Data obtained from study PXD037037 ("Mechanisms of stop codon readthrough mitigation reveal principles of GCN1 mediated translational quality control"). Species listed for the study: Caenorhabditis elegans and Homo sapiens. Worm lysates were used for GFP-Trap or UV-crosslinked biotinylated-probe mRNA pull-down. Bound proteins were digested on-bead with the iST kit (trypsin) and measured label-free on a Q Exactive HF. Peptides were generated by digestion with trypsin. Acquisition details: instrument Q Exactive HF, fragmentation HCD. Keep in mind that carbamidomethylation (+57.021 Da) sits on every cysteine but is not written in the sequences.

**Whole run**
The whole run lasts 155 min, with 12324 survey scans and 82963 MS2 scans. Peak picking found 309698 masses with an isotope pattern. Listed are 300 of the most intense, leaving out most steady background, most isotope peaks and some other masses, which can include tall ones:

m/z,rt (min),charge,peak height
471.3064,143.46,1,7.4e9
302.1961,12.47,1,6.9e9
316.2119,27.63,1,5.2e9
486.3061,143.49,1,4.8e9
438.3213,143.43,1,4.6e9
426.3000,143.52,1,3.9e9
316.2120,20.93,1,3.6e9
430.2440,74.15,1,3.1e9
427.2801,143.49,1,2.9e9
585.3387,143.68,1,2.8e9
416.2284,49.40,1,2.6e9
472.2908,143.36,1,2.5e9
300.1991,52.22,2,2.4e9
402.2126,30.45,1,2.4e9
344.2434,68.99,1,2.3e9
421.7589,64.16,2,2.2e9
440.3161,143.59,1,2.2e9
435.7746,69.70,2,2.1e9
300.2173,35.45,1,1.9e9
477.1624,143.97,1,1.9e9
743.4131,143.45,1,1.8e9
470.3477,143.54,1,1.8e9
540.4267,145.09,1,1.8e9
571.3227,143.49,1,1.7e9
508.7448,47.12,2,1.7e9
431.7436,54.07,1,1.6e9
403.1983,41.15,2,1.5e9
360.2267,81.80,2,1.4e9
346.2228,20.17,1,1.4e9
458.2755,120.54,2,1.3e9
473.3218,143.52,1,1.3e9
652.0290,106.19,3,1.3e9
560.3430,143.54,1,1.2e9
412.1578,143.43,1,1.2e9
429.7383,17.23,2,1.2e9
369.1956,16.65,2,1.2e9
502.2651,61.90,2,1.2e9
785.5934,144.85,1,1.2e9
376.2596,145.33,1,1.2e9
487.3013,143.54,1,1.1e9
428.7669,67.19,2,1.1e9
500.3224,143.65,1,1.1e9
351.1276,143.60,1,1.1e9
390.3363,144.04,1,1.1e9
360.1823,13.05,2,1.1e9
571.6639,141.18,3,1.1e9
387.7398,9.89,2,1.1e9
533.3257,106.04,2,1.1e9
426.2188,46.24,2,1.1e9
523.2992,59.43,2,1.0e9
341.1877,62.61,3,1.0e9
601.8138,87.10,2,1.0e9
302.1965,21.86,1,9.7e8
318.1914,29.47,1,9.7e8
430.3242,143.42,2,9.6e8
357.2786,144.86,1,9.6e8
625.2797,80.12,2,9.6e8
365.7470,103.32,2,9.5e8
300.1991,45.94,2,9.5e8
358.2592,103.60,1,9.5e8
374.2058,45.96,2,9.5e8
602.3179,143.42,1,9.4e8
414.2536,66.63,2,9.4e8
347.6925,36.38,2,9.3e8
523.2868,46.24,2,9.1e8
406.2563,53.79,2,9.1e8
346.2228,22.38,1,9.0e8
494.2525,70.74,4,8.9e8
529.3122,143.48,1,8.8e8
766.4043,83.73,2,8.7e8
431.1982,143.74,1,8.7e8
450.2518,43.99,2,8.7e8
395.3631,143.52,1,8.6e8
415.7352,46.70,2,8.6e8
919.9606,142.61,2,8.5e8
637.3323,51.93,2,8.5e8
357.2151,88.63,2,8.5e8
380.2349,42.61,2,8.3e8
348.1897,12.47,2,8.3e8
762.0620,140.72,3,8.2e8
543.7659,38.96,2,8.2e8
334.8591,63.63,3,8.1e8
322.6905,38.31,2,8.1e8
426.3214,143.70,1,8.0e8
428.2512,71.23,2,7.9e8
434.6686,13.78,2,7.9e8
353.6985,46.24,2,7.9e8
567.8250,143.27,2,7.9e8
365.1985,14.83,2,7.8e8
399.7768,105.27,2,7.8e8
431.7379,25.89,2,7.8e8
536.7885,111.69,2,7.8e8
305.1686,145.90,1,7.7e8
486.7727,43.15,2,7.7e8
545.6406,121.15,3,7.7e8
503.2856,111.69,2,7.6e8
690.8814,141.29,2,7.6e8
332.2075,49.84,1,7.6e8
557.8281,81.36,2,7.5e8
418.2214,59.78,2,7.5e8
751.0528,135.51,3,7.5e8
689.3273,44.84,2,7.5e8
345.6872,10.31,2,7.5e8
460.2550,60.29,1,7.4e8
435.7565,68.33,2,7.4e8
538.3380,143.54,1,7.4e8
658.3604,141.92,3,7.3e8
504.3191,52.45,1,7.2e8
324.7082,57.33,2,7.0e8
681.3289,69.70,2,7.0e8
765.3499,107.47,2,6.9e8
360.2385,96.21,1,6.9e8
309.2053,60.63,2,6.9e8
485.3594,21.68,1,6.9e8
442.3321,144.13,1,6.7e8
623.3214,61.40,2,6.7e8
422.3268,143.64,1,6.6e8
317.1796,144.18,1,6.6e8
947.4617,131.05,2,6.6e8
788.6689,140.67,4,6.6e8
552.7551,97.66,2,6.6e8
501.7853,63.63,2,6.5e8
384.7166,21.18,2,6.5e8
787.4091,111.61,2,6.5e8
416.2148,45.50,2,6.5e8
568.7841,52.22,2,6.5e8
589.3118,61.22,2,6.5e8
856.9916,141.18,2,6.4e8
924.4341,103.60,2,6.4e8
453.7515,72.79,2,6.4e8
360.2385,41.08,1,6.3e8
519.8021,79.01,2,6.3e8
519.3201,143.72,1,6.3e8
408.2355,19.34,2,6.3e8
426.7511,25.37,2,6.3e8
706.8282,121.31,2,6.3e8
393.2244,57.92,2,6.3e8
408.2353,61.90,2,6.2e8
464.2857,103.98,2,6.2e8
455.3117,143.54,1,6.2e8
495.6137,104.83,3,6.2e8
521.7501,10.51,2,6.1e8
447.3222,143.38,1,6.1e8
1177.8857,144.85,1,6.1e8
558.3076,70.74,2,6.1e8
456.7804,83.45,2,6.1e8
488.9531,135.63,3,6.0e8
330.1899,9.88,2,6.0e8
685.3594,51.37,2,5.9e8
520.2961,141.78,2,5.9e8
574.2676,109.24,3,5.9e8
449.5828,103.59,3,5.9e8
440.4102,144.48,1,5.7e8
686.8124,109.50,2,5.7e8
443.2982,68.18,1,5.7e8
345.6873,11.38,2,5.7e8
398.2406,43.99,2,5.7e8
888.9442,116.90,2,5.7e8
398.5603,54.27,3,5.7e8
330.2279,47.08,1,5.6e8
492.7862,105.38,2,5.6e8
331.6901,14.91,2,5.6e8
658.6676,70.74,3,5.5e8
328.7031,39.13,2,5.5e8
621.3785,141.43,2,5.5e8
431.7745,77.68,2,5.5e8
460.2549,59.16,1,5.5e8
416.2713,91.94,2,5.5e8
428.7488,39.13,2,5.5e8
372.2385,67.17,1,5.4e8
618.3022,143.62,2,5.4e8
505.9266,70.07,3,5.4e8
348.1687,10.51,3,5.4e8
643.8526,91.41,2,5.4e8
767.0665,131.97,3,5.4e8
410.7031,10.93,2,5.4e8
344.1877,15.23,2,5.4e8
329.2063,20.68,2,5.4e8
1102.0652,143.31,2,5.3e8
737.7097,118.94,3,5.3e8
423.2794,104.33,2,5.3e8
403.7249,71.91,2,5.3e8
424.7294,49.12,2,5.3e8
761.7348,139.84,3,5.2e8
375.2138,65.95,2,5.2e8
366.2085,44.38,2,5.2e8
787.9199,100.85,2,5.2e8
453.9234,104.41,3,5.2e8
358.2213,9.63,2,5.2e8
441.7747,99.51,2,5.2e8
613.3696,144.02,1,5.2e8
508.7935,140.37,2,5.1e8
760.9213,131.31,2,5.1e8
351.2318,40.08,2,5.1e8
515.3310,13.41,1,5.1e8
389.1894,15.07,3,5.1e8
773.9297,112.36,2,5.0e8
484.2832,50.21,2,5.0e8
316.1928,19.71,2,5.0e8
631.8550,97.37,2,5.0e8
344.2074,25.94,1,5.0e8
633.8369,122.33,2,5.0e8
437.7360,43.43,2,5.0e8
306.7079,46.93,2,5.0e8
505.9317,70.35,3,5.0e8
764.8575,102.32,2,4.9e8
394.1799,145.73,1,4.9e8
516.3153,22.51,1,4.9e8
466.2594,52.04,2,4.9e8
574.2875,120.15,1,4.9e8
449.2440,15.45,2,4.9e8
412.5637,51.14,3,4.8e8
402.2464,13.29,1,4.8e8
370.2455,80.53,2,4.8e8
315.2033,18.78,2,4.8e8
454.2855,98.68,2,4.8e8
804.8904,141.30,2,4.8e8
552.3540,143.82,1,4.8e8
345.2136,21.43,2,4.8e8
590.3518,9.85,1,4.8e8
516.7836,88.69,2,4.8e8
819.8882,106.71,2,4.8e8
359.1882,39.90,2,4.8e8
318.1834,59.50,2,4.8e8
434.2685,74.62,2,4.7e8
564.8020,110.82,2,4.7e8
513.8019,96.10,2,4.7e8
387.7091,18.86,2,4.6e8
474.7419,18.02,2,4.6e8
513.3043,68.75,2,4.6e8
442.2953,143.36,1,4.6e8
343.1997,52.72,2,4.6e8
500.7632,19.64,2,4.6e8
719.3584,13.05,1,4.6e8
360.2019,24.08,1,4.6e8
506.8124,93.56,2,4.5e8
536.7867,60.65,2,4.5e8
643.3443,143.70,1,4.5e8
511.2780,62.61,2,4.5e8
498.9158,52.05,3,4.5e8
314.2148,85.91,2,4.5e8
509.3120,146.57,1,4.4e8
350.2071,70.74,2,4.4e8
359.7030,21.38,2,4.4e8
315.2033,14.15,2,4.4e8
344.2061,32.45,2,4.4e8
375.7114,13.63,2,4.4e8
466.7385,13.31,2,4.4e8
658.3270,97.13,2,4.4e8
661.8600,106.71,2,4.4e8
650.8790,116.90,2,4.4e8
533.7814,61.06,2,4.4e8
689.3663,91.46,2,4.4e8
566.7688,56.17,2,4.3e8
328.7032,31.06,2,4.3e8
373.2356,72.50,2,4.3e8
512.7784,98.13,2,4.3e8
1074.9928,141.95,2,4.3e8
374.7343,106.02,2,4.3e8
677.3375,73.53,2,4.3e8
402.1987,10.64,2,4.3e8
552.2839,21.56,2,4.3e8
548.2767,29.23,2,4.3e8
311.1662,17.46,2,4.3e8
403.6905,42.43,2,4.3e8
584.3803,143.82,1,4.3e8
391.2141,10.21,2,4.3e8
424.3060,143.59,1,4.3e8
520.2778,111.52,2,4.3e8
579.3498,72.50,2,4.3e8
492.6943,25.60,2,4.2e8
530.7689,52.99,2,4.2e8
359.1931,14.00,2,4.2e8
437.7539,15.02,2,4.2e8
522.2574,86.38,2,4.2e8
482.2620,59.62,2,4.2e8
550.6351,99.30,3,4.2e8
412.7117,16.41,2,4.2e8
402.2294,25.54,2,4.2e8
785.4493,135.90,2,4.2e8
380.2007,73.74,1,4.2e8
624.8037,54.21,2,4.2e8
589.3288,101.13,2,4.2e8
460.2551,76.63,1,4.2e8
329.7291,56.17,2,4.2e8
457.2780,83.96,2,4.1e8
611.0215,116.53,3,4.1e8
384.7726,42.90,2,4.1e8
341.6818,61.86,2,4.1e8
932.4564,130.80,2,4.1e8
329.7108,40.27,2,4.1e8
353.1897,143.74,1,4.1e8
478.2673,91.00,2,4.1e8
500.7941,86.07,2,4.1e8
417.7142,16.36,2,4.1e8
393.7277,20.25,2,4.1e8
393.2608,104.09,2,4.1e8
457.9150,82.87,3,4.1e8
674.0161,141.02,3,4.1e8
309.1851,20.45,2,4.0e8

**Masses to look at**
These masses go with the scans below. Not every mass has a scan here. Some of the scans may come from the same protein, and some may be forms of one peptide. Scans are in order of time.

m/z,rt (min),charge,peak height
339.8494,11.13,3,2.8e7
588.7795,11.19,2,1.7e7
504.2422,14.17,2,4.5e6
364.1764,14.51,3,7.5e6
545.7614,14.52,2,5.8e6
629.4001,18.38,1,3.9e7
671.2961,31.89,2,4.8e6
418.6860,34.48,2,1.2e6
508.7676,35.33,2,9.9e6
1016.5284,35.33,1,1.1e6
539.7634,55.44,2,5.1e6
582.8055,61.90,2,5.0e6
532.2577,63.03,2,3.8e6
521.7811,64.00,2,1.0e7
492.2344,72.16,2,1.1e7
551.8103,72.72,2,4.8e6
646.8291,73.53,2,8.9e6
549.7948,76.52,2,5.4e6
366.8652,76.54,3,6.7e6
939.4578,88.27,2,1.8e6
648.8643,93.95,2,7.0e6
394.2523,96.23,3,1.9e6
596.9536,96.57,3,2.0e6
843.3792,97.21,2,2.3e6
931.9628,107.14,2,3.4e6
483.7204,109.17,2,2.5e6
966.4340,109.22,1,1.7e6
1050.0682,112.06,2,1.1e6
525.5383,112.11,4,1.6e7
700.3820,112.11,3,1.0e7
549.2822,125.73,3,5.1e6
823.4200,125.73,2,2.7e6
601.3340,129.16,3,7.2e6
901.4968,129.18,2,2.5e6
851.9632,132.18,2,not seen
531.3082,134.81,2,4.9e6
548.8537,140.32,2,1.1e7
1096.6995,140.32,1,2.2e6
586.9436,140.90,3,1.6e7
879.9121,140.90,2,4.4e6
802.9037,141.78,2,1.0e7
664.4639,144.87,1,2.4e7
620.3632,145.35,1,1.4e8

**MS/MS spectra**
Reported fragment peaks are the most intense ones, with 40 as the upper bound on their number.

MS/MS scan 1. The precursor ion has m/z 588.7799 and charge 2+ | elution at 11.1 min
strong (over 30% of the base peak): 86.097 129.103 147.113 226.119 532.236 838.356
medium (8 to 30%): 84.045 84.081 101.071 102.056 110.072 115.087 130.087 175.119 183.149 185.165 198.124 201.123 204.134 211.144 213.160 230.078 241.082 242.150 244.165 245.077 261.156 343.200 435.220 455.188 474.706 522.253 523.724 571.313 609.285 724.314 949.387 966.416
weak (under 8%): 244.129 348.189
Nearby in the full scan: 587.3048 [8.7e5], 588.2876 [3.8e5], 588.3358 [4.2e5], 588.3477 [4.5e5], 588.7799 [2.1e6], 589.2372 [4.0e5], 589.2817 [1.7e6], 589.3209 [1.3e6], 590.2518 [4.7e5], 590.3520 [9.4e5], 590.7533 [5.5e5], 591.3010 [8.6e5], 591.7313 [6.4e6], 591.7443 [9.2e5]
Proposed peptide: LPQNDSSSSNK
Reliability: secure
Source protein: Uncharacterized protein F13E6.1 (F13E6.1, P55326)
Fragment matches:
immonium Q-NH3	84.045
immonium K-NH3	84.081
immonium L/I	86.097
immonium Q	101.071
y1-H2O	129.103
y1-NH3	130.087
y1	147.113
a2	183.149
PQ-CO internal	198.124
b2	211.144
PQ internal	226.119
ND internal	230.078
y2-NH3	244.129
y2	261.156
y3	348.189
y4	435.220
PQND internal	455.188
y9-H2O++	474.706
y5	522.253
y10-NH3++	523.724
y10++	532.236
y6	609.285
y7	724.314
y8	838.356
y9-NH3	949.387
y9	966.416

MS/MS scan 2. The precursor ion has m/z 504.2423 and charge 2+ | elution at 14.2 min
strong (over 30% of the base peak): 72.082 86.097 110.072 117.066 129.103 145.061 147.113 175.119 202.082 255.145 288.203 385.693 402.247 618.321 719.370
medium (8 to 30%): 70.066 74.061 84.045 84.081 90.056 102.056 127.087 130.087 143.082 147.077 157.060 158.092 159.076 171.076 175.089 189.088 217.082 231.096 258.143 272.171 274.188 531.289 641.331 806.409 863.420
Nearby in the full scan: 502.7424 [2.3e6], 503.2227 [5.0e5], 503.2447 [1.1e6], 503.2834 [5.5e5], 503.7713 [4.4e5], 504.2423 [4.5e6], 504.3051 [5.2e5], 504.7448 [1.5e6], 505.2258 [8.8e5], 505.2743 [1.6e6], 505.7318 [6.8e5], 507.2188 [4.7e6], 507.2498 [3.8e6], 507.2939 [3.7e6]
Proposed peptide: SGGSTSENLR
Reliability: secure
Source protein: TOG domain-containing protein (gcn-1, B3CJ34)
Fragment matches:
immonium T	74.061
immonium E-H2O	84.045
immonium L/I	86.097
immonium E	102.056
a2	117.066
b2	145.061
y1-NH3	158.092
ST-H2O internal	171.076
y1	175.119
ST internal	189.088
b3	202.082
SE internal	217.082
y2	288.203
y3	402.247
y4	531.289
y5	618.321
y6	719.370
y7	806.409
y8	863.420

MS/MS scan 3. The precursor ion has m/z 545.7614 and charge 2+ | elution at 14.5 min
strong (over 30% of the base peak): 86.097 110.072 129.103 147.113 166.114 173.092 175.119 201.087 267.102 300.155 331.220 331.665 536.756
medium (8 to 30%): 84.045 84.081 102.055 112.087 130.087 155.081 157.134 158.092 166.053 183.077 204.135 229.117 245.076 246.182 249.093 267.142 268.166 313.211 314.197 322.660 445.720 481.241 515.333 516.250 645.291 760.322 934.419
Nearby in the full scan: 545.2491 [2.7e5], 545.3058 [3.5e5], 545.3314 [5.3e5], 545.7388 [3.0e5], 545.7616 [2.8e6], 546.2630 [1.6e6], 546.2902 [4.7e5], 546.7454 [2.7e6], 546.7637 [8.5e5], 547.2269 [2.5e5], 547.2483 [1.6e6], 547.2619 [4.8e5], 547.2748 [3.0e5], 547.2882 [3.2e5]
Proposed peptide: EAIDESDRR
Reliability: secure
Source protein: TOG domain-containing protein (gcn-1, B3CJ34)
Fragment matches:
immonium E-H2O	84.045
immonium L/I	86.097
a1	102.055
immonium R-NH3	112.087
y1-NH3	158.092
a2	173.092
y1	175.119
b2-H2O	183.077
b2	201.087
ID internal	229.117
DE internal	245.076
y4++	267.142
AID internal	300.155
y2-H2O	313.211
y2-NH3	314.197
y5-H2O++	322.660
y2	331.220
y5++	331.665
y7++	445.720
y8++	481.241
y4-NH3	516.250
p-H2O++	536.756
y5-NH3	645.291
y6-NH3	760.322

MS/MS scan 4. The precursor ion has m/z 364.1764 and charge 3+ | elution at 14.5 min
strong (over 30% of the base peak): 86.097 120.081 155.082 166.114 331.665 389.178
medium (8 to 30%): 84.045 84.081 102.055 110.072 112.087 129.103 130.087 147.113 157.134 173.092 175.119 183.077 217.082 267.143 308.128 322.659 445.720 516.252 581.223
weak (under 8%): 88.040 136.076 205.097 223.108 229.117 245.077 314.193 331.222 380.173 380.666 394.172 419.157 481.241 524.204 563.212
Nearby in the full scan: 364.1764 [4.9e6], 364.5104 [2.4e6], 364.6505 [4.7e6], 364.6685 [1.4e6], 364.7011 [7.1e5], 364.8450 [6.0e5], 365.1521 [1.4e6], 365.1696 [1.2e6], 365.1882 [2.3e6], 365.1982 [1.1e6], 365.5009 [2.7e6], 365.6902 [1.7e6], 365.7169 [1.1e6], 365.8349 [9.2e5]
The same neutral mass as scan 3, at another charge and at about the same time. Recurring here: scan 3's y1, y2, y4++, y5++, y7++ and y8++.
Proposed peptide: EAIDESDRR
Reliability: secure
Source protein: TOG domain-containing protein (gcn-1, B3CJ34)
Fragment matches:
immonium E-H2O	84.045
immonium L/I	86.097
immonium D	88.040
a1	102.055
immonium R-NH3	112.087
y2++	166.114
a2	173.092
y1	175.119
b2-H2O	183.077
ES internal	217.082
ID internal	229.117
DE internal	245.077
y4++	267.143
y2-NH3	314.193
y5-H2O++	322.659
y2	331.222
y5++	331.665
y6-H2O++	380.173
y6-NH3++	380.666
y6++	389.178
y7++	445.720
y8++	481.241
y4-NH3	516.252

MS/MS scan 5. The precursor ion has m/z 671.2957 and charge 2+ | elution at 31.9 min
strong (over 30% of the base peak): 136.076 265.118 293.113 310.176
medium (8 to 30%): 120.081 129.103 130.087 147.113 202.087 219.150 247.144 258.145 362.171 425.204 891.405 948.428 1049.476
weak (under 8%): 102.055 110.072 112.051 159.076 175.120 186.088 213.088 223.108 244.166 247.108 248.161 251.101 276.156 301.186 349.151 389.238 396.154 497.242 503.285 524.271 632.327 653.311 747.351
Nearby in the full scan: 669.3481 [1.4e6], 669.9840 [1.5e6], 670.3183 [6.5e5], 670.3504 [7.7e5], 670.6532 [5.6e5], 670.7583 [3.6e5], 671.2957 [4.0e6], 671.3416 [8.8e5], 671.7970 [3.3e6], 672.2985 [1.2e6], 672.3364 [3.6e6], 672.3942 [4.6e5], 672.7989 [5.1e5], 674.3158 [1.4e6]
Proposed peptide: YETGGSDENLEK
Reliability: secure
Source protein: Acetylcholine regulator unc-18 (unc-18, P34815)
Fragment matches:
immonium E	102.055
y1-H2O	129.103
y1-NH3	130.087
immonium Y	136.076
y1	147.113
TG internal	159.076
y2-H2O	258.145
a2	265.118
y2	276.156
b2	293.113
y3	389.238
y4	503.285
y5	632.327
y6	747.351
y8	891.405
y9	948.428
y10	1049.476

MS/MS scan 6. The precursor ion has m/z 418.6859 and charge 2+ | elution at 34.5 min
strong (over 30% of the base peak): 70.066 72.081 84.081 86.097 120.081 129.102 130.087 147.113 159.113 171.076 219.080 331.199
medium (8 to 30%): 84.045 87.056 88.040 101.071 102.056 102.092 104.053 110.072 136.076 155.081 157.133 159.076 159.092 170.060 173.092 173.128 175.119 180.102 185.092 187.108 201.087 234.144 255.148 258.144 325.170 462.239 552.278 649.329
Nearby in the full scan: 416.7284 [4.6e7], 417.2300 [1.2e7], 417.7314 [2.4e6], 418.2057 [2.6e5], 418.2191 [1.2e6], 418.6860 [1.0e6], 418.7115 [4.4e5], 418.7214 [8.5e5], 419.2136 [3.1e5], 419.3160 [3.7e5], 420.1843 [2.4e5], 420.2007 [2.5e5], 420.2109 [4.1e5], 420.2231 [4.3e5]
Proposed peptide: DMQMPSK
Reliability: probable
Source protein: Stomatin-like protein stl-1 (stl-1, H2FLJ1)
Fragment matches:
immonium P	70.066
immonium Q-NH3	84.045
immonium K-NH3	84.081
a1	88.040
immonium Q	101.071
immonium M	104.053
y1-H2O	129.102
y1-NH3	130.087
y1	147.113
a2	219.080
y2	234.144
y3	331.199
y4	462.239

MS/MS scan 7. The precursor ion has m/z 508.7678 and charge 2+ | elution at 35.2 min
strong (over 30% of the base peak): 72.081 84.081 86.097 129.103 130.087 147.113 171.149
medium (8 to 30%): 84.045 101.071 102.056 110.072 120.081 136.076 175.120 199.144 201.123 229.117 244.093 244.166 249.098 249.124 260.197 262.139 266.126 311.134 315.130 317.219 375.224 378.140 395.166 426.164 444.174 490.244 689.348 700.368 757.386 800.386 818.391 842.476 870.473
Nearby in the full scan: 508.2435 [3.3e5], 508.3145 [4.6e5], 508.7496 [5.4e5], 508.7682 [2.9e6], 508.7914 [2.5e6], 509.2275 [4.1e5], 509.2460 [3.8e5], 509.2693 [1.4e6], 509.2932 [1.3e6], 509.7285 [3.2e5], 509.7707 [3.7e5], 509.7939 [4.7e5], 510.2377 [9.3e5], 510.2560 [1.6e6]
Proposed peptide: VVEAQDIDK
Reliability: secure
Source protein: TOG domain-containing protein (gcn-1, B3CJ34)
Fragment matches:
immonium V	72.081
immonium E-H2O	84.045
immonium K-NH3	84.081
immonium L/I	86.097
immonium Q	101.071
immonium E	102.056
y1-H2O	129.103
y1-NH3	130.087
y1	147.113
a2	171.149
b2	199.144
VE-CO internal	201.123
VE internal	229.117
QD internal	244.093
y2	262.139
AQD internal	315.130
y3	375.224
EAQD internal	444.174
y4	490.244
y6	689.348
y7-H2O	800.386
y7	818.391
Likely co-fragmented peptide: RTEALEGLK/2 at m/z 508.79, with y2 260.197, y3 317.219, b6 700.368, b7 757.386, b8 870.473

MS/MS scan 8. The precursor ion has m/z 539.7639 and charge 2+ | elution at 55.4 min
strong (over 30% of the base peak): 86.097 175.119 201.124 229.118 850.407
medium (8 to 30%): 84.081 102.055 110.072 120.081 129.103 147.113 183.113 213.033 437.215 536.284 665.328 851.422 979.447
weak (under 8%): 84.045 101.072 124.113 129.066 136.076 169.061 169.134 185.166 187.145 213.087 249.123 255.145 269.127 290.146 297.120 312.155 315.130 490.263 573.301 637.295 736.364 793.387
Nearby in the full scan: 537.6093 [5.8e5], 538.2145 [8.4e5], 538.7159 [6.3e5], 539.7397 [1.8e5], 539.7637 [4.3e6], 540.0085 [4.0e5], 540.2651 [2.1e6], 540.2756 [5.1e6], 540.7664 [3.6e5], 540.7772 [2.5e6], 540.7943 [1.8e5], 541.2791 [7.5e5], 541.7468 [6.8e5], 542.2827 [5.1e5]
Proposed peptide: VEGGAEVFDR
Reliability: secure
Source protein: Transmembrane protein 222 (CELE_H20J04.6, Q9N5M3)
Fragment matches:
immonium E-H2O	84.045
GA-CO internal	101.072
immonium E	102.055
immonium F	120.081
GA internal	129.066
y1	175.119
a2	201.124
b2	229.118
y2	290.146
EGGA internal	315.130
y3	437.215
y4	536.284
y5	665.328
y6	736.364
y7	793.387
y8	850.407
y9	979.447

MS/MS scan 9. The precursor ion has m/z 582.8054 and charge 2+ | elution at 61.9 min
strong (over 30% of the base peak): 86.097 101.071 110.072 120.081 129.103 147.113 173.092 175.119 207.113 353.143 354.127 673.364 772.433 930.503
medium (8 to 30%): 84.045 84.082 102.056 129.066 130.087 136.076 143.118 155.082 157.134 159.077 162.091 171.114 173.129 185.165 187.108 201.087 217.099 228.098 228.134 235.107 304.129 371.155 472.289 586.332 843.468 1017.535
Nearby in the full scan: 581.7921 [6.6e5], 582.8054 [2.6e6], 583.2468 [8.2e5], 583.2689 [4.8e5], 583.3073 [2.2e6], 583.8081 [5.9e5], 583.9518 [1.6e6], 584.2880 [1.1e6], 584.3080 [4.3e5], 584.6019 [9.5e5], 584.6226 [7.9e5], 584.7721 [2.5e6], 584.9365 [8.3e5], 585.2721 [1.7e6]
Proposed peptide: FSSAVSNPSLR
Reliability: secure
Source protein: TOG domain-containing protein (gcn-1, B3CJ34)
Fragment matches:
immonium L/I	86.097
immonium F	120.081
AV-CO internal	143.118
SA internal	159.077
AV internal	171.114
y1	175.119
VS internal	187.108
a2	207.113
b2-H2O	217.099
b2	235.107
b3-H2O	304.129
y4	472.289
y5	586.332
y6	673.364
y7	772.433
y8	843.468
y9	930.503
y10	1017.535

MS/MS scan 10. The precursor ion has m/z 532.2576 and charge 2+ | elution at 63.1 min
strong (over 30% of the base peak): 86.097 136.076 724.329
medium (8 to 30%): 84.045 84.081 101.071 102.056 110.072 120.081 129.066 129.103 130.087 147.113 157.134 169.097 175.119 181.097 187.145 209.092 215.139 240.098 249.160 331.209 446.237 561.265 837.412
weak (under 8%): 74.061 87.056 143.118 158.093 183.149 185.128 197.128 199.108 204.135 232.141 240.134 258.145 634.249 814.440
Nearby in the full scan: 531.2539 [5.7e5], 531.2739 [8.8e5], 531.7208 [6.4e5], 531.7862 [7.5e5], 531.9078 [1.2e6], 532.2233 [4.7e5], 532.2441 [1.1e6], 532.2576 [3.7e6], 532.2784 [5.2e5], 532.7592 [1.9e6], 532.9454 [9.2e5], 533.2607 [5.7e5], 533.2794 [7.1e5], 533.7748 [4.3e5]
Proposed peptide: EPIYDDVGR
Reliability: secure
Source protein: TOG domain-containing protein (gcn-1, B3CJ34)
Fragment matches:
immonium E-H2O	84.045
immonium L/I	86.097
a1	102.056
immonium Y	136.076
y1-NH3	158.093
y1	175.119
a2	199.108
b2-H2O	209.092
y2	232.141
y3	331.209
y4	446.237
y5	561.265
y6	724.329
y7	837.412

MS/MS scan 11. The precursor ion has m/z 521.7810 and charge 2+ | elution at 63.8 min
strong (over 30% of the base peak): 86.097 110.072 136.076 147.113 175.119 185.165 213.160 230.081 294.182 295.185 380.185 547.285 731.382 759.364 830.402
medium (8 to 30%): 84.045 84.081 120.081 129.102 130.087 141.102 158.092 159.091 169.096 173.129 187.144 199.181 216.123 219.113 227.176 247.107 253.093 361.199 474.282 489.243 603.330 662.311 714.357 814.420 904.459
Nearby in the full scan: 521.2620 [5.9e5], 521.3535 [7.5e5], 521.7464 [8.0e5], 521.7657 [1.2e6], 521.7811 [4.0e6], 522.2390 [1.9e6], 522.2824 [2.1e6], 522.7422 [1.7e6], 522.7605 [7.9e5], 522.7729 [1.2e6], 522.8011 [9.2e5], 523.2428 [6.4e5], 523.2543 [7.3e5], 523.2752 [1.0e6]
Proposed peptide: IVAPDGLSDR
Reliability: secure
Source protein: TOG domain-containing protein (gcn-1, B3CJ34)
Fragment matches:
immonium L/I	86.097
y1-NH3	158.092
y1	175.119
a2	185.165
b2	213.160
y7++	380.185
y5	547.285
y6	662.311
y7	759.364
y8	830.402

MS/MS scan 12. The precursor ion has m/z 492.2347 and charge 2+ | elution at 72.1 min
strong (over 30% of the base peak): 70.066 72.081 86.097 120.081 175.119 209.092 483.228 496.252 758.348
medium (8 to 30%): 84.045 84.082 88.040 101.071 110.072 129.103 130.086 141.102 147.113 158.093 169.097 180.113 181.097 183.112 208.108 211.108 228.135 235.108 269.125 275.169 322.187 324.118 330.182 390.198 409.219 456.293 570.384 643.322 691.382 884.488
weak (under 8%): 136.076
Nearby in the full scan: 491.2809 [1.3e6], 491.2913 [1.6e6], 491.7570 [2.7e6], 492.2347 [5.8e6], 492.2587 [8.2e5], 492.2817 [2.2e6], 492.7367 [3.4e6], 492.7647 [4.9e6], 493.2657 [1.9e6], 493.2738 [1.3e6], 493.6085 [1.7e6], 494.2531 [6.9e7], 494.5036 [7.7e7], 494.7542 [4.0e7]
Proposed peptide: QPDFSSFR
Reliability: secure
Source protein: C-type lectin domain-containing protein (clec-196, Q9XVT9)
Fragment matches:
immonium P	70.066
immonium Q-NH3	84.045
immonium D	88.040
a1	101.071
immonium F	120.081
y1-NH3	158.093
y1	175.119
b2-H2O	208.108
b2-NH3	209.092
FS internal	235.108
y2	322.187
b3-NH3	324.118
y3	409.219
p-H2O++	483.228
y4	496.252
y5	643.322
y6	758.348

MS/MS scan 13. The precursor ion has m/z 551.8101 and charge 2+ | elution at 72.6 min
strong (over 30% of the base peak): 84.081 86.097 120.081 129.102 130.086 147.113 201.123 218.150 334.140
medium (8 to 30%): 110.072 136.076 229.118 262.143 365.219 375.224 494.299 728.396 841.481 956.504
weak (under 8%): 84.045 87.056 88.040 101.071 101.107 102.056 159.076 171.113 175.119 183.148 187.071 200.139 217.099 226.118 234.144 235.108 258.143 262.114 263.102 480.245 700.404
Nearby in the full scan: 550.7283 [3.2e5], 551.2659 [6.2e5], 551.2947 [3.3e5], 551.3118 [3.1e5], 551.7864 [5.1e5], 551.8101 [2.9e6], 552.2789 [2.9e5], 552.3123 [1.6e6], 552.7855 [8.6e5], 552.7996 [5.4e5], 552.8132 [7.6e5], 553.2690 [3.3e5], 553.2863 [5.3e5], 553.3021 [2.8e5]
Proposed peptide: DLLRTELDK
Reliability: secure
Source protein: Uncharacterized protein F13E6.1 (F13E6.1, P55326)
Fragment matches:
immonium E-H2O	84.045
immonium K-NH3	84.081
immonium L/I	86.097
a1	88.040
immonium K	101.107
immonium E	102.056
y1-H2O	129.102
y1-NH3	130.086
y1	147.113
a2	201.123
b2	229.118
y2	262.143
y3	375.224
y8++	494.299
a6	700.404
b6	728.396
b7	841.481
b8	956.504

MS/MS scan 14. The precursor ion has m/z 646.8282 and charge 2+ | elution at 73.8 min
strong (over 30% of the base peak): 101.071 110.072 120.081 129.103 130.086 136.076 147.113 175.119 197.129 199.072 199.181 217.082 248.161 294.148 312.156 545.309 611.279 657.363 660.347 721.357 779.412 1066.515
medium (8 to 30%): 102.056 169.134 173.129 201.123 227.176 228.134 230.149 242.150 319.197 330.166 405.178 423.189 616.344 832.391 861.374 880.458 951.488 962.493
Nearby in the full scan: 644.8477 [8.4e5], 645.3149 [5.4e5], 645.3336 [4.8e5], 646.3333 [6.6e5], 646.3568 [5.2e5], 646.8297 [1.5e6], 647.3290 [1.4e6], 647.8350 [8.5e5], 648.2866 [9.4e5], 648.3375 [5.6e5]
Proposed peptide: ESILQGQIEM[+15.9949]K picked at isotope +1
Reliability: favoured
Lower-ranked matches: ESILQ[+0.9840]GQIEM[+15.9949]K (outside chance)
Source protein: TOG domain-containing protein (gcn-1, B3CJ34)
Fragment matches (first sequence):
immonium Q	101.071
a1	102.056
y1-H2O	129.103
y1-NH3	130.086
y1	147.113
b2-H2O	199.072
b2	217.082
y2-CH4SO	230.149
y2	294.148
b3-H2O	312.156
b3	330.166
y3-H2O	405.178
y3	423.189
y6	721.357
y7-NH3	832.391
y8	962.493

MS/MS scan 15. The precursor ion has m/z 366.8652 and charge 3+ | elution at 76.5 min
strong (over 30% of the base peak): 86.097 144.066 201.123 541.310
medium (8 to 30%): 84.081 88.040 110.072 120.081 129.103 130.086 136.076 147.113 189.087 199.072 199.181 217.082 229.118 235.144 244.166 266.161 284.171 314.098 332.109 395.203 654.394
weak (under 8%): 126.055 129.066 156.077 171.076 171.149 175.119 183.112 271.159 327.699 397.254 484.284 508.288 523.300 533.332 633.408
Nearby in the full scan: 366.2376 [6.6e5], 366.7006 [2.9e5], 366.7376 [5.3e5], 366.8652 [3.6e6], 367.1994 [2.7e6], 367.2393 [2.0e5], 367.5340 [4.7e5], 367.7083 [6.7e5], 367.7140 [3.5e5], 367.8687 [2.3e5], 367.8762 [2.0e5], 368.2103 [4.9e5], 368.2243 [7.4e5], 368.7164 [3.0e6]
Proposed peptide: DTDLLGSIHK
Reliability: secure
Source protein: TOG domain-containing protein (gcn-1, B3CJ34)
Fragment matches:
immonium K-NH3	84.081
immonium L/I	86.097
a1	88.040
immonium H	110.072
y1-H2O	129.103
y1-NH3	130.086
y1	147.113
SI-H2O internal	183.112
a2	189.087
b2-H2O	199.072
SI internal	201.123
b2	217.082
DL internal	229.118
y2-H2O	266.161
y5++	271.159
y2	284.171
b3-H2O	314.098
y6++	327.699
b3	332.109
GSIH internal	395.203
y3	397.254
y4	484.284
y5-H2O	523.300
y5	541.310
y6	654.394

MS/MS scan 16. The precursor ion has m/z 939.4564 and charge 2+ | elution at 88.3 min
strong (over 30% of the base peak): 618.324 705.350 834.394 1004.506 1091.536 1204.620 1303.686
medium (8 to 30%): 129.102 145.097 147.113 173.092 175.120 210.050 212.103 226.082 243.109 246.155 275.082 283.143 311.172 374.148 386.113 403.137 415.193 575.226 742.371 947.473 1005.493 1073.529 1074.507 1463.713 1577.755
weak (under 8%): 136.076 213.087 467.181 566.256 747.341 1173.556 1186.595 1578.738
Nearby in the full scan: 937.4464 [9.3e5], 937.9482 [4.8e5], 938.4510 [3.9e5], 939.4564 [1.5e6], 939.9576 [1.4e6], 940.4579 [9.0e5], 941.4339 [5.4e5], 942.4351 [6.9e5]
Proposed peptide: TAQNCVLSGIESPSTSAR
Reliability: secure
Source protein: TOG domain-containing protein (gcn-1, B3CJ34)
Fragment matches:
a2	145.097
b2	173.092
y1	175.120
QN internal	243.109
y2	246.155
NC internal	275.082
b3-H2O	283.143
NCV internal	374.148
QNC internal	403.137
b4	415.193
b5	575.226
y6	618.324
y7	705.350
y8	834.394
y9	947.473
y10	1004.506
y11-H2O	1073.529
y11-NH3	1074.507
y11	1091.536
b11	1173.556
y12-H2O	1186.595
y12	1204.620
y13	1303.686
y14	1463.713
y15	1577.755

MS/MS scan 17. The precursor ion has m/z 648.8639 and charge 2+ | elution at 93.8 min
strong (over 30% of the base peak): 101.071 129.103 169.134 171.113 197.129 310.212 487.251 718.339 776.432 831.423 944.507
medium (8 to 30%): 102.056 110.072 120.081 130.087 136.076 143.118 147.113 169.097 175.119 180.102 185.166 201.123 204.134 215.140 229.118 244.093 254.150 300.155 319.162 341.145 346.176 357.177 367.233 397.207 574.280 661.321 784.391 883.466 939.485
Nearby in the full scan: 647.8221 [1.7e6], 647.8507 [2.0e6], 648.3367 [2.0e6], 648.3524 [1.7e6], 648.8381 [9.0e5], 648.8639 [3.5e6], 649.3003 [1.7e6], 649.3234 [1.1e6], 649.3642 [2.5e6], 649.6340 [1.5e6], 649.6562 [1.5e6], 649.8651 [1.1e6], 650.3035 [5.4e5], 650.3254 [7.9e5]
Proposed peptide: GVPVILGSSPAGDK
Reliability: secure
Source protein: Anaphase-promoting complex subunit 4-like WD40 domain-containing protein (aipl-1, O17939)
Fragment matches:
a2	129.103
y1-NH3	130.087
y1	147.113
AGD internal	244.093
b3	254.150
PVI internal	310.212
y3	319.162
PAGD internal	341.145
y5	487.251
y6	574.280
y7	661.321
y8	718.339
y9	831.423
y10	944.507

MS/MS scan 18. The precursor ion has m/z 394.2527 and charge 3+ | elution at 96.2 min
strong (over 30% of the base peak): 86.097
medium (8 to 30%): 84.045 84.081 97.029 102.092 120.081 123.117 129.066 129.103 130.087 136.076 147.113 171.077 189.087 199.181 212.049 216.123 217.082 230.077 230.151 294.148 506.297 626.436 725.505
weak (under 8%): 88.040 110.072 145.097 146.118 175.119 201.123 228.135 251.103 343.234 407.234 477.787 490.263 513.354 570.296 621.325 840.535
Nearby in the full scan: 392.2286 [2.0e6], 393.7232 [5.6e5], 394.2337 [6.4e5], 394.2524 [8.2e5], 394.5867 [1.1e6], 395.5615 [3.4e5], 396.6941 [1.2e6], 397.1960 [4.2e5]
Proposed peptide: LLNDVIRPLK
Reliability: secure
Source protein: Acetylcholine regulator unc-18 (unc-18, P34815)
Fragment matches:
immonium K-NH3	84.081
immonium L/I	86.097
immonium D	88.040
y1-H2O	129.103
y1-NH3	130.087
y1	147.113
a2	199.181
y8++	477.787
y4	513.354
y5	626.436
y6	725.505
y7	840.535

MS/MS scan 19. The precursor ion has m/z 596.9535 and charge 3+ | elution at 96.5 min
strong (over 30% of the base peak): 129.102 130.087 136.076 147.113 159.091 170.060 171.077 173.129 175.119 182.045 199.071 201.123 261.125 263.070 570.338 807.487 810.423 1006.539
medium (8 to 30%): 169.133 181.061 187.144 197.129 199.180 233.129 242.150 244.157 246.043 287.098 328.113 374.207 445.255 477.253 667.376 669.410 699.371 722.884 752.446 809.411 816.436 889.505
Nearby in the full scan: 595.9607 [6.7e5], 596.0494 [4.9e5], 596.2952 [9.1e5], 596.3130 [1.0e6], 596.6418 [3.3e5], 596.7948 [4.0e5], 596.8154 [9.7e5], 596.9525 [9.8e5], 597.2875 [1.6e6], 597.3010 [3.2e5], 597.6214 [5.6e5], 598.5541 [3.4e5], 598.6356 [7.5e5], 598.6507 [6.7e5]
Proposed peptide: DM[+15.9949]EPYLAHM[+15.9949]VPGLQR
Reliability: secure
Source protein: TOG domain-containing protein (gcn-1, B3CJ34)
Fragment matches:
immonium Y	136.076
y1	175.119
b2-CH4SO	199.071
b2	263.070
b3-CH4SO	328.113
PYL internal	374.207
y8-CH4SO++	445.255
y8++	477.253
y5	570.338
y12-CH4SO++	667.376
y6	669.410
y12++	699.371
y7-CH4SO	752.446
y7	816.436
y8-CH4SO	889.505

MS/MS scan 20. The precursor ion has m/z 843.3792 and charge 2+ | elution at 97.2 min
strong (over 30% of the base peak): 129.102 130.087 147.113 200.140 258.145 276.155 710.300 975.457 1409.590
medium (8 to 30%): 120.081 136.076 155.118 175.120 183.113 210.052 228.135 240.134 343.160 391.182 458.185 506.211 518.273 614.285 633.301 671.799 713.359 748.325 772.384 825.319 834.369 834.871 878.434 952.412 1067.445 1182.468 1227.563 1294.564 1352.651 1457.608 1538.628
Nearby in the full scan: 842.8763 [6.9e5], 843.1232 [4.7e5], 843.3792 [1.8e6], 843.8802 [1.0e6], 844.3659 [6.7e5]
Proposed peptide: unknown

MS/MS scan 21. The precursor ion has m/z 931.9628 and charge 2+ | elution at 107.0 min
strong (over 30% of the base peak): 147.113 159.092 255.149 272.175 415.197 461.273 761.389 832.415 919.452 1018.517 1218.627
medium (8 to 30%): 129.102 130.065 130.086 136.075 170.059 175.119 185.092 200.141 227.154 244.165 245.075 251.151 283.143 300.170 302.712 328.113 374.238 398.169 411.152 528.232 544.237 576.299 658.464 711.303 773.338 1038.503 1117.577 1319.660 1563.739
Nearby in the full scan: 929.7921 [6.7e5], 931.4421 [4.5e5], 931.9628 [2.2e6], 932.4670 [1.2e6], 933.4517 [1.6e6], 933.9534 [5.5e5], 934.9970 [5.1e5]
Proposed peptide: WLDETTVVSAGQDSNIK
Reliability: secure
Source protein: Anaphase-promoting complex subunit 4-like WD40 domain-containing protein (aipl-1, O17939)
Fragment matches:
y1-H2O	129.102
y1-NH3	130.086
y1	147.113
immonium W	159.092
DE internal	245.075
a2	272.175
b2	300.170
y3	374.238
b3	415.197
y4	461.273
b4	544.237
y5	576.299
y7	761.389
y8	832.415
y9	919.452
y10	1018.517
y11	1117.577
y12	1218.627
y13	1319.660
y15	1563.739

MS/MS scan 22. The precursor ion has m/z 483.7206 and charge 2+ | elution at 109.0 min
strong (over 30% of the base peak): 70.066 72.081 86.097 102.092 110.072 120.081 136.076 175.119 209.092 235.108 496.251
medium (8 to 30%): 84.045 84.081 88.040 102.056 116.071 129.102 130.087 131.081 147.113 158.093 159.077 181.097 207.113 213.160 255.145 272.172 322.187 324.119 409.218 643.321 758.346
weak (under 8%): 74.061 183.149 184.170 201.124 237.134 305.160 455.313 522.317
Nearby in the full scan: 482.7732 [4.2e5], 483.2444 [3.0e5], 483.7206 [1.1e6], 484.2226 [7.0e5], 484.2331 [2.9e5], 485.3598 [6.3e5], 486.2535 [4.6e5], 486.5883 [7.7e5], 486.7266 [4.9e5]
Relative to scan 12, this peptide measures about 17.03 Da lighter. The peaks in common include scan 12's y1, y2, y3, y4, y5 and y6.
Proposed peptide: [-17.0265]-QPDFSSFR
Reliability: secure
Source protein: C-type lectin domain-containing protein (clec-196, Q9XVT9)
Fragment matches:
immonium P	70.066
a1	84.045
immonium D	88.040
immonium F	120.081
y1-NH3	158.093
y1	175.119
a2	181.097
FS-CO internal	207.113
b2	209.092
FS internal	235.108
y2-NH3	305.160
y2	322.187
b3	324.119
y3	409.218
y4	496.251
y5	643.321
y6	758.346

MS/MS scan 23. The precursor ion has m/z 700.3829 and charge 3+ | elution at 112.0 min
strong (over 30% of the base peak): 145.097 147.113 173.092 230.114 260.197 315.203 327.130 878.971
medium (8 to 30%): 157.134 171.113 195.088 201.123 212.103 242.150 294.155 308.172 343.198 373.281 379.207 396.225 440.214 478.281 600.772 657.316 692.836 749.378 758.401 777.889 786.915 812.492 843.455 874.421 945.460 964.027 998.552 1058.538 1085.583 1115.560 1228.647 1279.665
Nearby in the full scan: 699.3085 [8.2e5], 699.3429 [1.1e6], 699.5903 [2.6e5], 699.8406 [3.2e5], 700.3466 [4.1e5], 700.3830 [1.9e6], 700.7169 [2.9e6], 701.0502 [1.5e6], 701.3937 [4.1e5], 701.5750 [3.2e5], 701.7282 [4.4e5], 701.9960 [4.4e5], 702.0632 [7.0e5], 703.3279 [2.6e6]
Proposed peptide: TAGIALGHVGHSADLPNDILK
Reliability: secure
Source protein: TOG domain-containing protein (gcn-1, B3CJ34)
Fragment matches:
a2	145.097
y1	147.113
GI internal	171.113
b2	173.092
GH internal	195.088
b3-H2O	212.103
b3	230.114
AGI internal	242.150
y2	260.197
GHV internal	294.155
LGH internal	308.172
a4	315.203
PND internal	327.130
b4	343.198
y3	373.281
ALGH internal	379.207
b5-H2O	396.225
DLPN internal	440.214
y14++	758.401
y15++	786.915
y7	812.492
y16++	843.455
y17++	878.971
y19++	964.027
y9	998.552
y10	1085.583
y12	1279.665

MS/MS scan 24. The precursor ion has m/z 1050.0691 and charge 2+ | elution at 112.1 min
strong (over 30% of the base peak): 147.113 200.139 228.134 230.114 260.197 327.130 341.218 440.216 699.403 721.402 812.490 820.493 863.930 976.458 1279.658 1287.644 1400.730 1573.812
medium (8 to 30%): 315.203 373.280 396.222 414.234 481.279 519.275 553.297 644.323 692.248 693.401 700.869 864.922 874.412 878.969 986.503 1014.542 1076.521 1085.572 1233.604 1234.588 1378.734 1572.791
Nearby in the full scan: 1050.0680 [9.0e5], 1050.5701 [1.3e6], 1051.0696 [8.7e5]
The same neutral mass as scan 23, in a different charge state and at about the same time. The peaks in common include that scan's b3, y1, y2, y3, y7, y10, y12 and y17++.
Proposed peptide: TAGIALGHVGHSADLPNDILK
Reliability: secure
Source protein: TOG domain-containing protein (gcn-1, B3CJ34)
Fragment matches:
y1	147.113
b3	230.114
y2	260.197
PND internal	327.130
y3	373.280
b5-H2O	396.222
b5	414.234
DLPN internal	440.216
PNDIL internal	553.297
b14++	644.323
a8	693.401
y6	699.403
b15++	700.869
b8	721.402
y7	812.490
b18++	863.930
y17++	878.969
b11	1014.542
y10	1085.572
y12	1279.658
b14	1287.644
y13	1378.734
b15	1400.730
y15	1572.791

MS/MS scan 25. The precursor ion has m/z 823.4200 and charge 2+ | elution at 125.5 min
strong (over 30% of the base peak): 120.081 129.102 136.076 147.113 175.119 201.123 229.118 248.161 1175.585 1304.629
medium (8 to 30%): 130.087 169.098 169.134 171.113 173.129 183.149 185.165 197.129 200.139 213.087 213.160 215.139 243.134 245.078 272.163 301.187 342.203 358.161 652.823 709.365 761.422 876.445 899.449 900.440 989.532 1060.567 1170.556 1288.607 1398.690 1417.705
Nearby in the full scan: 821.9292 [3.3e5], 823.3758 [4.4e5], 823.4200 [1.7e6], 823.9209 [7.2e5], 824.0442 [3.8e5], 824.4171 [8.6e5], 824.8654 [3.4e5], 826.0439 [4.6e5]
Proposed peptide: DIIEDAIDERLDTK
Reliability: secure
Source protein: Acetylcholine regulator unc-18 (unc-18, P34815)
Fragment matches:
y1-H2O	129.102
y1-NH3	130.087
y1	147.113
a2	201.123
IE-CO internal	215.139
b2	229.118
IE internal	243.134
ED internal	245.078
y2	248.161
b3	342.203
IED internal	358.161
y11++	652.823
y12++	709.365
y6	761.422
y7	876.445
y8	989.532
y9	1060.567
b10	1170.556
y10	1175.585
y11	1304.629
b12	1398.690
y12	1417.705

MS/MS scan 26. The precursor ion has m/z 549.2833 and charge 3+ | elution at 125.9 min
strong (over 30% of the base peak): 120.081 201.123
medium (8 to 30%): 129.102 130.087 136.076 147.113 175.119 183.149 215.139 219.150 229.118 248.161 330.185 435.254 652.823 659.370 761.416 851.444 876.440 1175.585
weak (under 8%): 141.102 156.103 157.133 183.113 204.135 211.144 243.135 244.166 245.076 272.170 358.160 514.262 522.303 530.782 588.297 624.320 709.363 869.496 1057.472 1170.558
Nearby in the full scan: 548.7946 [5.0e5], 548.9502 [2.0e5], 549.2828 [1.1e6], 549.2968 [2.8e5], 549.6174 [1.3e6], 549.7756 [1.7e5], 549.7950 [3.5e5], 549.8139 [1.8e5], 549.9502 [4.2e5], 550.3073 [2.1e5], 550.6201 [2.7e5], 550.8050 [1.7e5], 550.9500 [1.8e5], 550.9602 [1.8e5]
Same neutral mass as scan 25, in a different charge state and at about the same time. Recurring here: that scan's b10, y1, y2, y6, y7, y10, y11++ and y12++.
Proposed peptide: DIIEDAIDERLDTK
Reliability: secure
Source protein: Acetylcholine regulator unc-18 (unc-18, P34815)
Fragment matches:
y1-H2O	129.102
y1-NH3	130.087
y1	147.113
a2	201.123
IE-CO internal	215.139
b2	229.118
IE internal	243.135
ED internal	245.076
y2	248.161
IED internal	358.160
IDER internal	514.262
y9++	530.782
y10++	588.297
y11++	652.823
y12++	709.363
y6	761.416
y7	876.440
b10	1170.558
y10	1175.585

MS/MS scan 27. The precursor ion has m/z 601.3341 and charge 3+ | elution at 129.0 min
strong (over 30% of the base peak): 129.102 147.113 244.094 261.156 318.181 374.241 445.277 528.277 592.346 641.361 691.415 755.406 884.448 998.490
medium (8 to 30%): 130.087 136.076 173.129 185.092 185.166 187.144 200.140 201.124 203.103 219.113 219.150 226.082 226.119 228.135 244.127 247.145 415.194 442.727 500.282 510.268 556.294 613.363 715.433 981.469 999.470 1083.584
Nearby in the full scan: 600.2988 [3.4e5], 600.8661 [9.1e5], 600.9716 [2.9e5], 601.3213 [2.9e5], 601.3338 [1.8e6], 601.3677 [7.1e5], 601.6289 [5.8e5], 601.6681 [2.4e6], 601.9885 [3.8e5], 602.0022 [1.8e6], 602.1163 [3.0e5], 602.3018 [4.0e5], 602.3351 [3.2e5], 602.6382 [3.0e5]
Proposed peptide: ERELLNENIVFAINK
Reliability: secure
Source protein: Stomatin-like protein stl-1 (stl-1, H2FLJ1)
Fragment matches:
y1-H2O	129.102
y1-NH3	130.087
y1	147.113
LN-CO internal	200.140
FA internal	219.113
VF-CO internal	219.150
NE-H2O internal	226.082
LN internal	228.135
NE internal	244.094
y2-NH3	244.127
VF internal	247.145
y2	261.156
VFA internal	318.181
y3	374.241
b3	415.194
b7++	442.727
y4	445.277
a4	500.282
b4-H2O	510.268
b4	528.277
b9++	556.294
y5	592.346
a5	613.363
b5	641.361
y6	691.415
b6	755.406
b7	884.448
b8-NH3	981.469
b8	998.490

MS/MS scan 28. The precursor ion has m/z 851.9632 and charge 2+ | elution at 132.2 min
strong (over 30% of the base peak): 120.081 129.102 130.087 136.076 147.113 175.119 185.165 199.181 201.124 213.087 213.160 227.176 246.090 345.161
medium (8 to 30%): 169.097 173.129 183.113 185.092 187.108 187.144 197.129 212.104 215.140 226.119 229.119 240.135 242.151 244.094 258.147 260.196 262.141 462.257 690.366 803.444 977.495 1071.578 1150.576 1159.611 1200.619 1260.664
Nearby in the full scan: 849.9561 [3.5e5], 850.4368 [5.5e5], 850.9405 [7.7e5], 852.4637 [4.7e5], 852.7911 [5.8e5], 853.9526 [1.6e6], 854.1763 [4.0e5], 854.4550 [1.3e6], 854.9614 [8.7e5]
Proposed peptide: LVETTDQLIDITVDK
Reliability: secure
Source protein: SET domain-containing protein (CELE_ZK1053.4, O45995)
Fragment matches:
y1-H2O	129.102
y1-NH3	130.087
y1	147.113
a2	185.165
b2	213.160
y2	262.141
y4	462.257
y6	690.366
y7	803.444
y10	1159.611
y11	1260.664

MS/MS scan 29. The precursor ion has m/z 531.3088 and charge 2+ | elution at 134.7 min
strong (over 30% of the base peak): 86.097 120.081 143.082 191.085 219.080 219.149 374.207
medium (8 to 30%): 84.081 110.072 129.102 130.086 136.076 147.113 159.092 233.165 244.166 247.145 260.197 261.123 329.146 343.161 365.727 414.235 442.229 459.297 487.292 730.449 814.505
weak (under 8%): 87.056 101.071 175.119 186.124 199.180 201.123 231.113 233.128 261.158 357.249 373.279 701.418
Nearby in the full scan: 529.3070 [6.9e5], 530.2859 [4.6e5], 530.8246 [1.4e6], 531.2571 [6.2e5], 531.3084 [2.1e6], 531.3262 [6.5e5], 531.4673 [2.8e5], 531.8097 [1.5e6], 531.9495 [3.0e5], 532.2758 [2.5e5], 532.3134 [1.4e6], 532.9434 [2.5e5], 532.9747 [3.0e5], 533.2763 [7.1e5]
Proposed peptide: SMLPYLLPK
Reliability: secure
Source protein: TOG domain-containing protein (gcn-1, B3CJ34)
Fragment matches:
immonium K-NH3	84.081
immonium L/I	86.097
y1-H2O	129.102
y1-NH3	130.086
immonium Y	136.076
y1	147.113
a2	191.085
b2	219.080
y2	244.166
y3	357.249
y6++	365.727
LPY internal	374.207
LPYL internal	487.292
y6	730.449

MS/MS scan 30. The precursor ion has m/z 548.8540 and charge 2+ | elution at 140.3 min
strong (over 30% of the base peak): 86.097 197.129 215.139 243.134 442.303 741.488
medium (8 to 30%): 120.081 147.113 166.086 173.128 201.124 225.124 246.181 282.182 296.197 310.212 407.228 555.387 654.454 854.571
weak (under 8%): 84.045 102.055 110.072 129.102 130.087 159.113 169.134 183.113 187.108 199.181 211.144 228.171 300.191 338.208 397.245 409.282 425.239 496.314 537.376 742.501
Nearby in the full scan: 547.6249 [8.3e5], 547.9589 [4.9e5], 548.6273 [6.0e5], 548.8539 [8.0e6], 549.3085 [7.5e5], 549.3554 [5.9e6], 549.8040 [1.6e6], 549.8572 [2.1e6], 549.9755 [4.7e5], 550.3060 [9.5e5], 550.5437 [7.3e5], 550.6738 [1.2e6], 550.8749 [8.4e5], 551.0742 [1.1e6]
Proposed peptide: ELLSVLPVVK
Reliability: secure
Source protein: TOG domain-containing protein (gcn-1, B3CJ34)
Fragment matches:
immonium E-H2O	84.045
immonium L/I	86.097
a1	102.055
y1-H2O	129.102
y1-NH3	130.087
y1	147.113
SV-CO internal	159.113
PV-CO internal	169.134
LS-CO internal	173.128
LS-H2O internal	183.113
SV internal	187.108
PV internal	197.129
LS internal	201.124
LP internal	211.144
a2	215.139
b2-H2O	225.124
y2-H2O	228.171
b2	243.134
y2	246.181
LSV-H2O internal	282.182
PVV internal	296.197
LSV internal	300.191
VLP internal	310.212
b3-H2O	338.208
SVLP internal	397.245
VLPV internal	409.282
b4-H2O	425.239
y4	442.303
y5	555.387
y6	654.454
y7	741.488
y8	854.571

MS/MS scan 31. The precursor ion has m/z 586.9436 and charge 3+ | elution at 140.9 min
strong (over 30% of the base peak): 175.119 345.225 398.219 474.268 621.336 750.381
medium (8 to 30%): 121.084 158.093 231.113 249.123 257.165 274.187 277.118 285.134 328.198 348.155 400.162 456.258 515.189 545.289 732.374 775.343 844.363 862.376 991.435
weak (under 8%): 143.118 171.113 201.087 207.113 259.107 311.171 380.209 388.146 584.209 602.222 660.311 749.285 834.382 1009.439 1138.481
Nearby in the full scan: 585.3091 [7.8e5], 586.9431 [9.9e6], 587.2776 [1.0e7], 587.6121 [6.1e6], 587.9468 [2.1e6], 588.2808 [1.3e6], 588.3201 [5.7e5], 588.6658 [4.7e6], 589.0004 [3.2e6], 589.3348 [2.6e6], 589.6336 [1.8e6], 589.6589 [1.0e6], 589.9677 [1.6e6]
Proposed peptide: LFHFDDSFEFEAVR
Reliability: secure
Source protein: C-type lectin domain-containing protein (clec-196, Q9XVT9)
Fragment matches:
AV-CO internal	143.118
y1-NH3	158.093
AV internal	171.113
y1	175.119
EA internal	201.087
FE-CO internal	249.123
y2-NH3	257.165
FE-H2O internal	259.107
y2	274.187
FE internal	277.118
FH internal	285.134
y5++	311.171
y3-NH3	328.198
y3	345.225
FEA internal	348.155
b3-H2O	380.209
b3	398.219
HFD internal	400.162
y4-H2O	456.258
y4	474.268
HFDD internal	515.189
b4	545.289
y5	621.336
b5	660.311
y6-H2O	732.374
y6	750.381
b6	775.343
a7	834.382
b7-H2O	844.363
b7	862.376
b8-H2O	991.435
b8	1009.439
b9	1138.481

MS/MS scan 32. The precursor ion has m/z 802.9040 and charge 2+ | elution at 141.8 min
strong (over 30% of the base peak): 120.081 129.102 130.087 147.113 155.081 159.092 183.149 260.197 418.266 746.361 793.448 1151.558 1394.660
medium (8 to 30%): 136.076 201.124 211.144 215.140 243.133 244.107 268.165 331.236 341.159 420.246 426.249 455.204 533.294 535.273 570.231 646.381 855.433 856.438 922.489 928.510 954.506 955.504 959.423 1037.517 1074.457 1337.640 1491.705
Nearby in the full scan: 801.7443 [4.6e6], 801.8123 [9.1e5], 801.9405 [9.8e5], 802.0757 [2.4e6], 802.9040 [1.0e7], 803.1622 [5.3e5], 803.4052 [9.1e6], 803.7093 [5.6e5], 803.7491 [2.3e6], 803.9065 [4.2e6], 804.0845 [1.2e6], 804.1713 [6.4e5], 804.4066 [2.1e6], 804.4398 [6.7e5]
Proposed peptide: IPGWNDEFLDSALK
Reliability: secure
Source protein: TOG domain-containing protein (gcn-1, B3CJ34)
Fragment matches:
immonium F	120.081
y1-H2O	129.102
y1-NH3	130.087
y1	147.113
PG internal	155.081
immonium W	159.092
a2	183.149
b2	211.144
GW internal	244.107
y2	260.197
b3	268.165
y3	331.236
PGW internal	341.159
y4	418.266
PGWN internal	455.204
y5	533.294
PGWND internal	570.231
y6	646.381
y13++	746.361
y7	793.448
y8	922.489
b8	959.423
y9	1037.517
y10	1151.558
y11	1337.640
y12	1394.660
y13	1491.705
Likely co-fragmented peptide: ELRNDVAGVLEESENLVDSSVK/3 at m/z 801.41, with b2 243.133, y4 420.246, y5 535.273, b8 855.433, b9 954.506

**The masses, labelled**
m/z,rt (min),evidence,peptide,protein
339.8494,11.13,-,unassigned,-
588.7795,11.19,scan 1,LPQNDSSSSNK,F13E6.1
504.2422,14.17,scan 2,SGGSTSENLR,gcn-1
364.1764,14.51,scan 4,EAIDESDRR,gcn-1
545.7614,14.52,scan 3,EAIDESDRR,gcn-1
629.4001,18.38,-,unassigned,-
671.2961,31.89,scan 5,YETGGSDENLEK,unc-18
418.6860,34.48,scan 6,DMQMPSK,stl-1
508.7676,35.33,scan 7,VVEAQDIDK,gcn-1
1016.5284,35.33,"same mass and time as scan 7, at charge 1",VVEAQDIDK,gcn-1
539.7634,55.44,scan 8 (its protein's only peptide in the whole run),VEGGAEVFDR,Transmembrane protein 222 (Q9N5M3) (rests on one peptide)
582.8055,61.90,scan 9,FSSAVSNPSLR,gcn-1
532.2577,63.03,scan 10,EPIYDDVGR,gcn-1
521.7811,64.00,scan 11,IVAPDGLSDR,gcn-1
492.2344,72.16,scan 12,QPDFSSFR,clec-196
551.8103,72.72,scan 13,DLLRTELDK,F13E6.1
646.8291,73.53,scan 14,ESILQGQIEM[+15.9949]K picked at isotope +1 (uncertain),gcn-1
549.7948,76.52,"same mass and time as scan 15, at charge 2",DTDLLGSIHK,gcn-1
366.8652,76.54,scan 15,DTDLLGSIHK,gcn-1
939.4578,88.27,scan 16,TAQNCVLSGIESPSTSAR,gcn-1
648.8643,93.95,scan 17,GVPVILGSSPAGDK,aipl-1
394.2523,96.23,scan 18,LLNDVIRPLK,unc-18
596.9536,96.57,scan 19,DM[+15.9949]EPYLAHM[+15.9949]VPGLQR,gcn-1
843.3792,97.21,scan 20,unassigned,-
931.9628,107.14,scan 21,WLDETTVVSAGQDSNIK,aipl-1
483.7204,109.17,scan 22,[-17.0265]-QPDFSSFR,clec-196
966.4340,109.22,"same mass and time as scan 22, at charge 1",[-17.0265]-QPDFSSFR,clec-196
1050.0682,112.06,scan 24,TAGIALGHVGHSADLPNDILK,gcn-1
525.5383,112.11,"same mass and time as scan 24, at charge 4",TAGIALGHVGHSADLPNDILK,gcn-1
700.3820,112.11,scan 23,TAGIALGHVGHSADLPNDILK,gcn-1
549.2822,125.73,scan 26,DIIEDAIDERLDTK,unc-18
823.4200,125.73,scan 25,DIIEDAIDERLDTK,unc-18
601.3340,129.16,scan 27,ERELLNENIVFAINK,stl-1
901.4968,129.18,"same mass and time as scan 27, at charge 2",ERELLNENIVFAINK,stl-1
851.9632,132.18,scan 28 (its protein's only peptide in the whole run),LVETTDQLIDITVDK,SET domain-containing protein (O45995) (rests on one peptide)
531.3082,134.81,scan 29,SMLPYLLPK,gcn-1
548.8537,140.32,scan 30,ELLSVLPVVK,gcn-1
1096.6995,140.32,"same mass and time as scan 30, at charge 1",ELLSVLPVVK,gcn-1
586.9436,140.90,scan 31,LFHFDDSFEFEAVR,clec-196
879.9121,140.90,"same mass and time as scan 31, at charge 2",LFHFDDSFEFEAVR,clec-196
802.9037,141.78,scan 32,IPGWNDEFLDSALK,gcn-1
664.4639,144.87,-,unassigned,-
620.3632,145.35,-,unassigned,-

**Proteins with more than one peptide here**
- Scans 1 and 13: 2 peptides of Uncharacterized protein F13E6.1 (F13E6.1, P55326). These scans cover residues 43-53 and 62-70 of its 195 residues.
- Scans 2, 3, 4, 7, 9, 10, 11, 14, 15, 16, 19, 23, 24, 29, 30 and 32: 14 peptides of TOG domain-containing protein (gcn-1, B3CJ34). These scans cover residues 31-41, 375-383, 912-925, 1186-1194, 1198-1206, 1231-1240, 1384-1393, 1619-1633, 1657-1666, 2046-2054, 2192-2201, 2234-2244, 2434-2451 and 2533-2553 of its 2634 residues.
- Scans 5, 18, 25 and 26: 3 peptides of Acetylcholine regulator unc-18 (unc-18, P34815). These scans cover residues 11-20, 264-275 and 483-496 of its 591 residues.
- Scans 6 and 27: 2 peptides of Stomatin-like protein stl-1 (stl-1, H2FLJ1). These scans cover residues 149-163 and 179-185 of its 324 residues.
- Scans 12, 22 and 31: 2 peptides of C-type lectin domain-containing protein (clec-196, Q9XVT9). These scans cover residues 44-51 and 64-77 of its 153 residues.
- Scans 17 and 21: 2 peptides of Anaphase-promoting complex subunit 4-like WD40 domain-containing protein (aipl-1, O17939). These scans cover residues 19-32 and 578-594 of its 600 residues.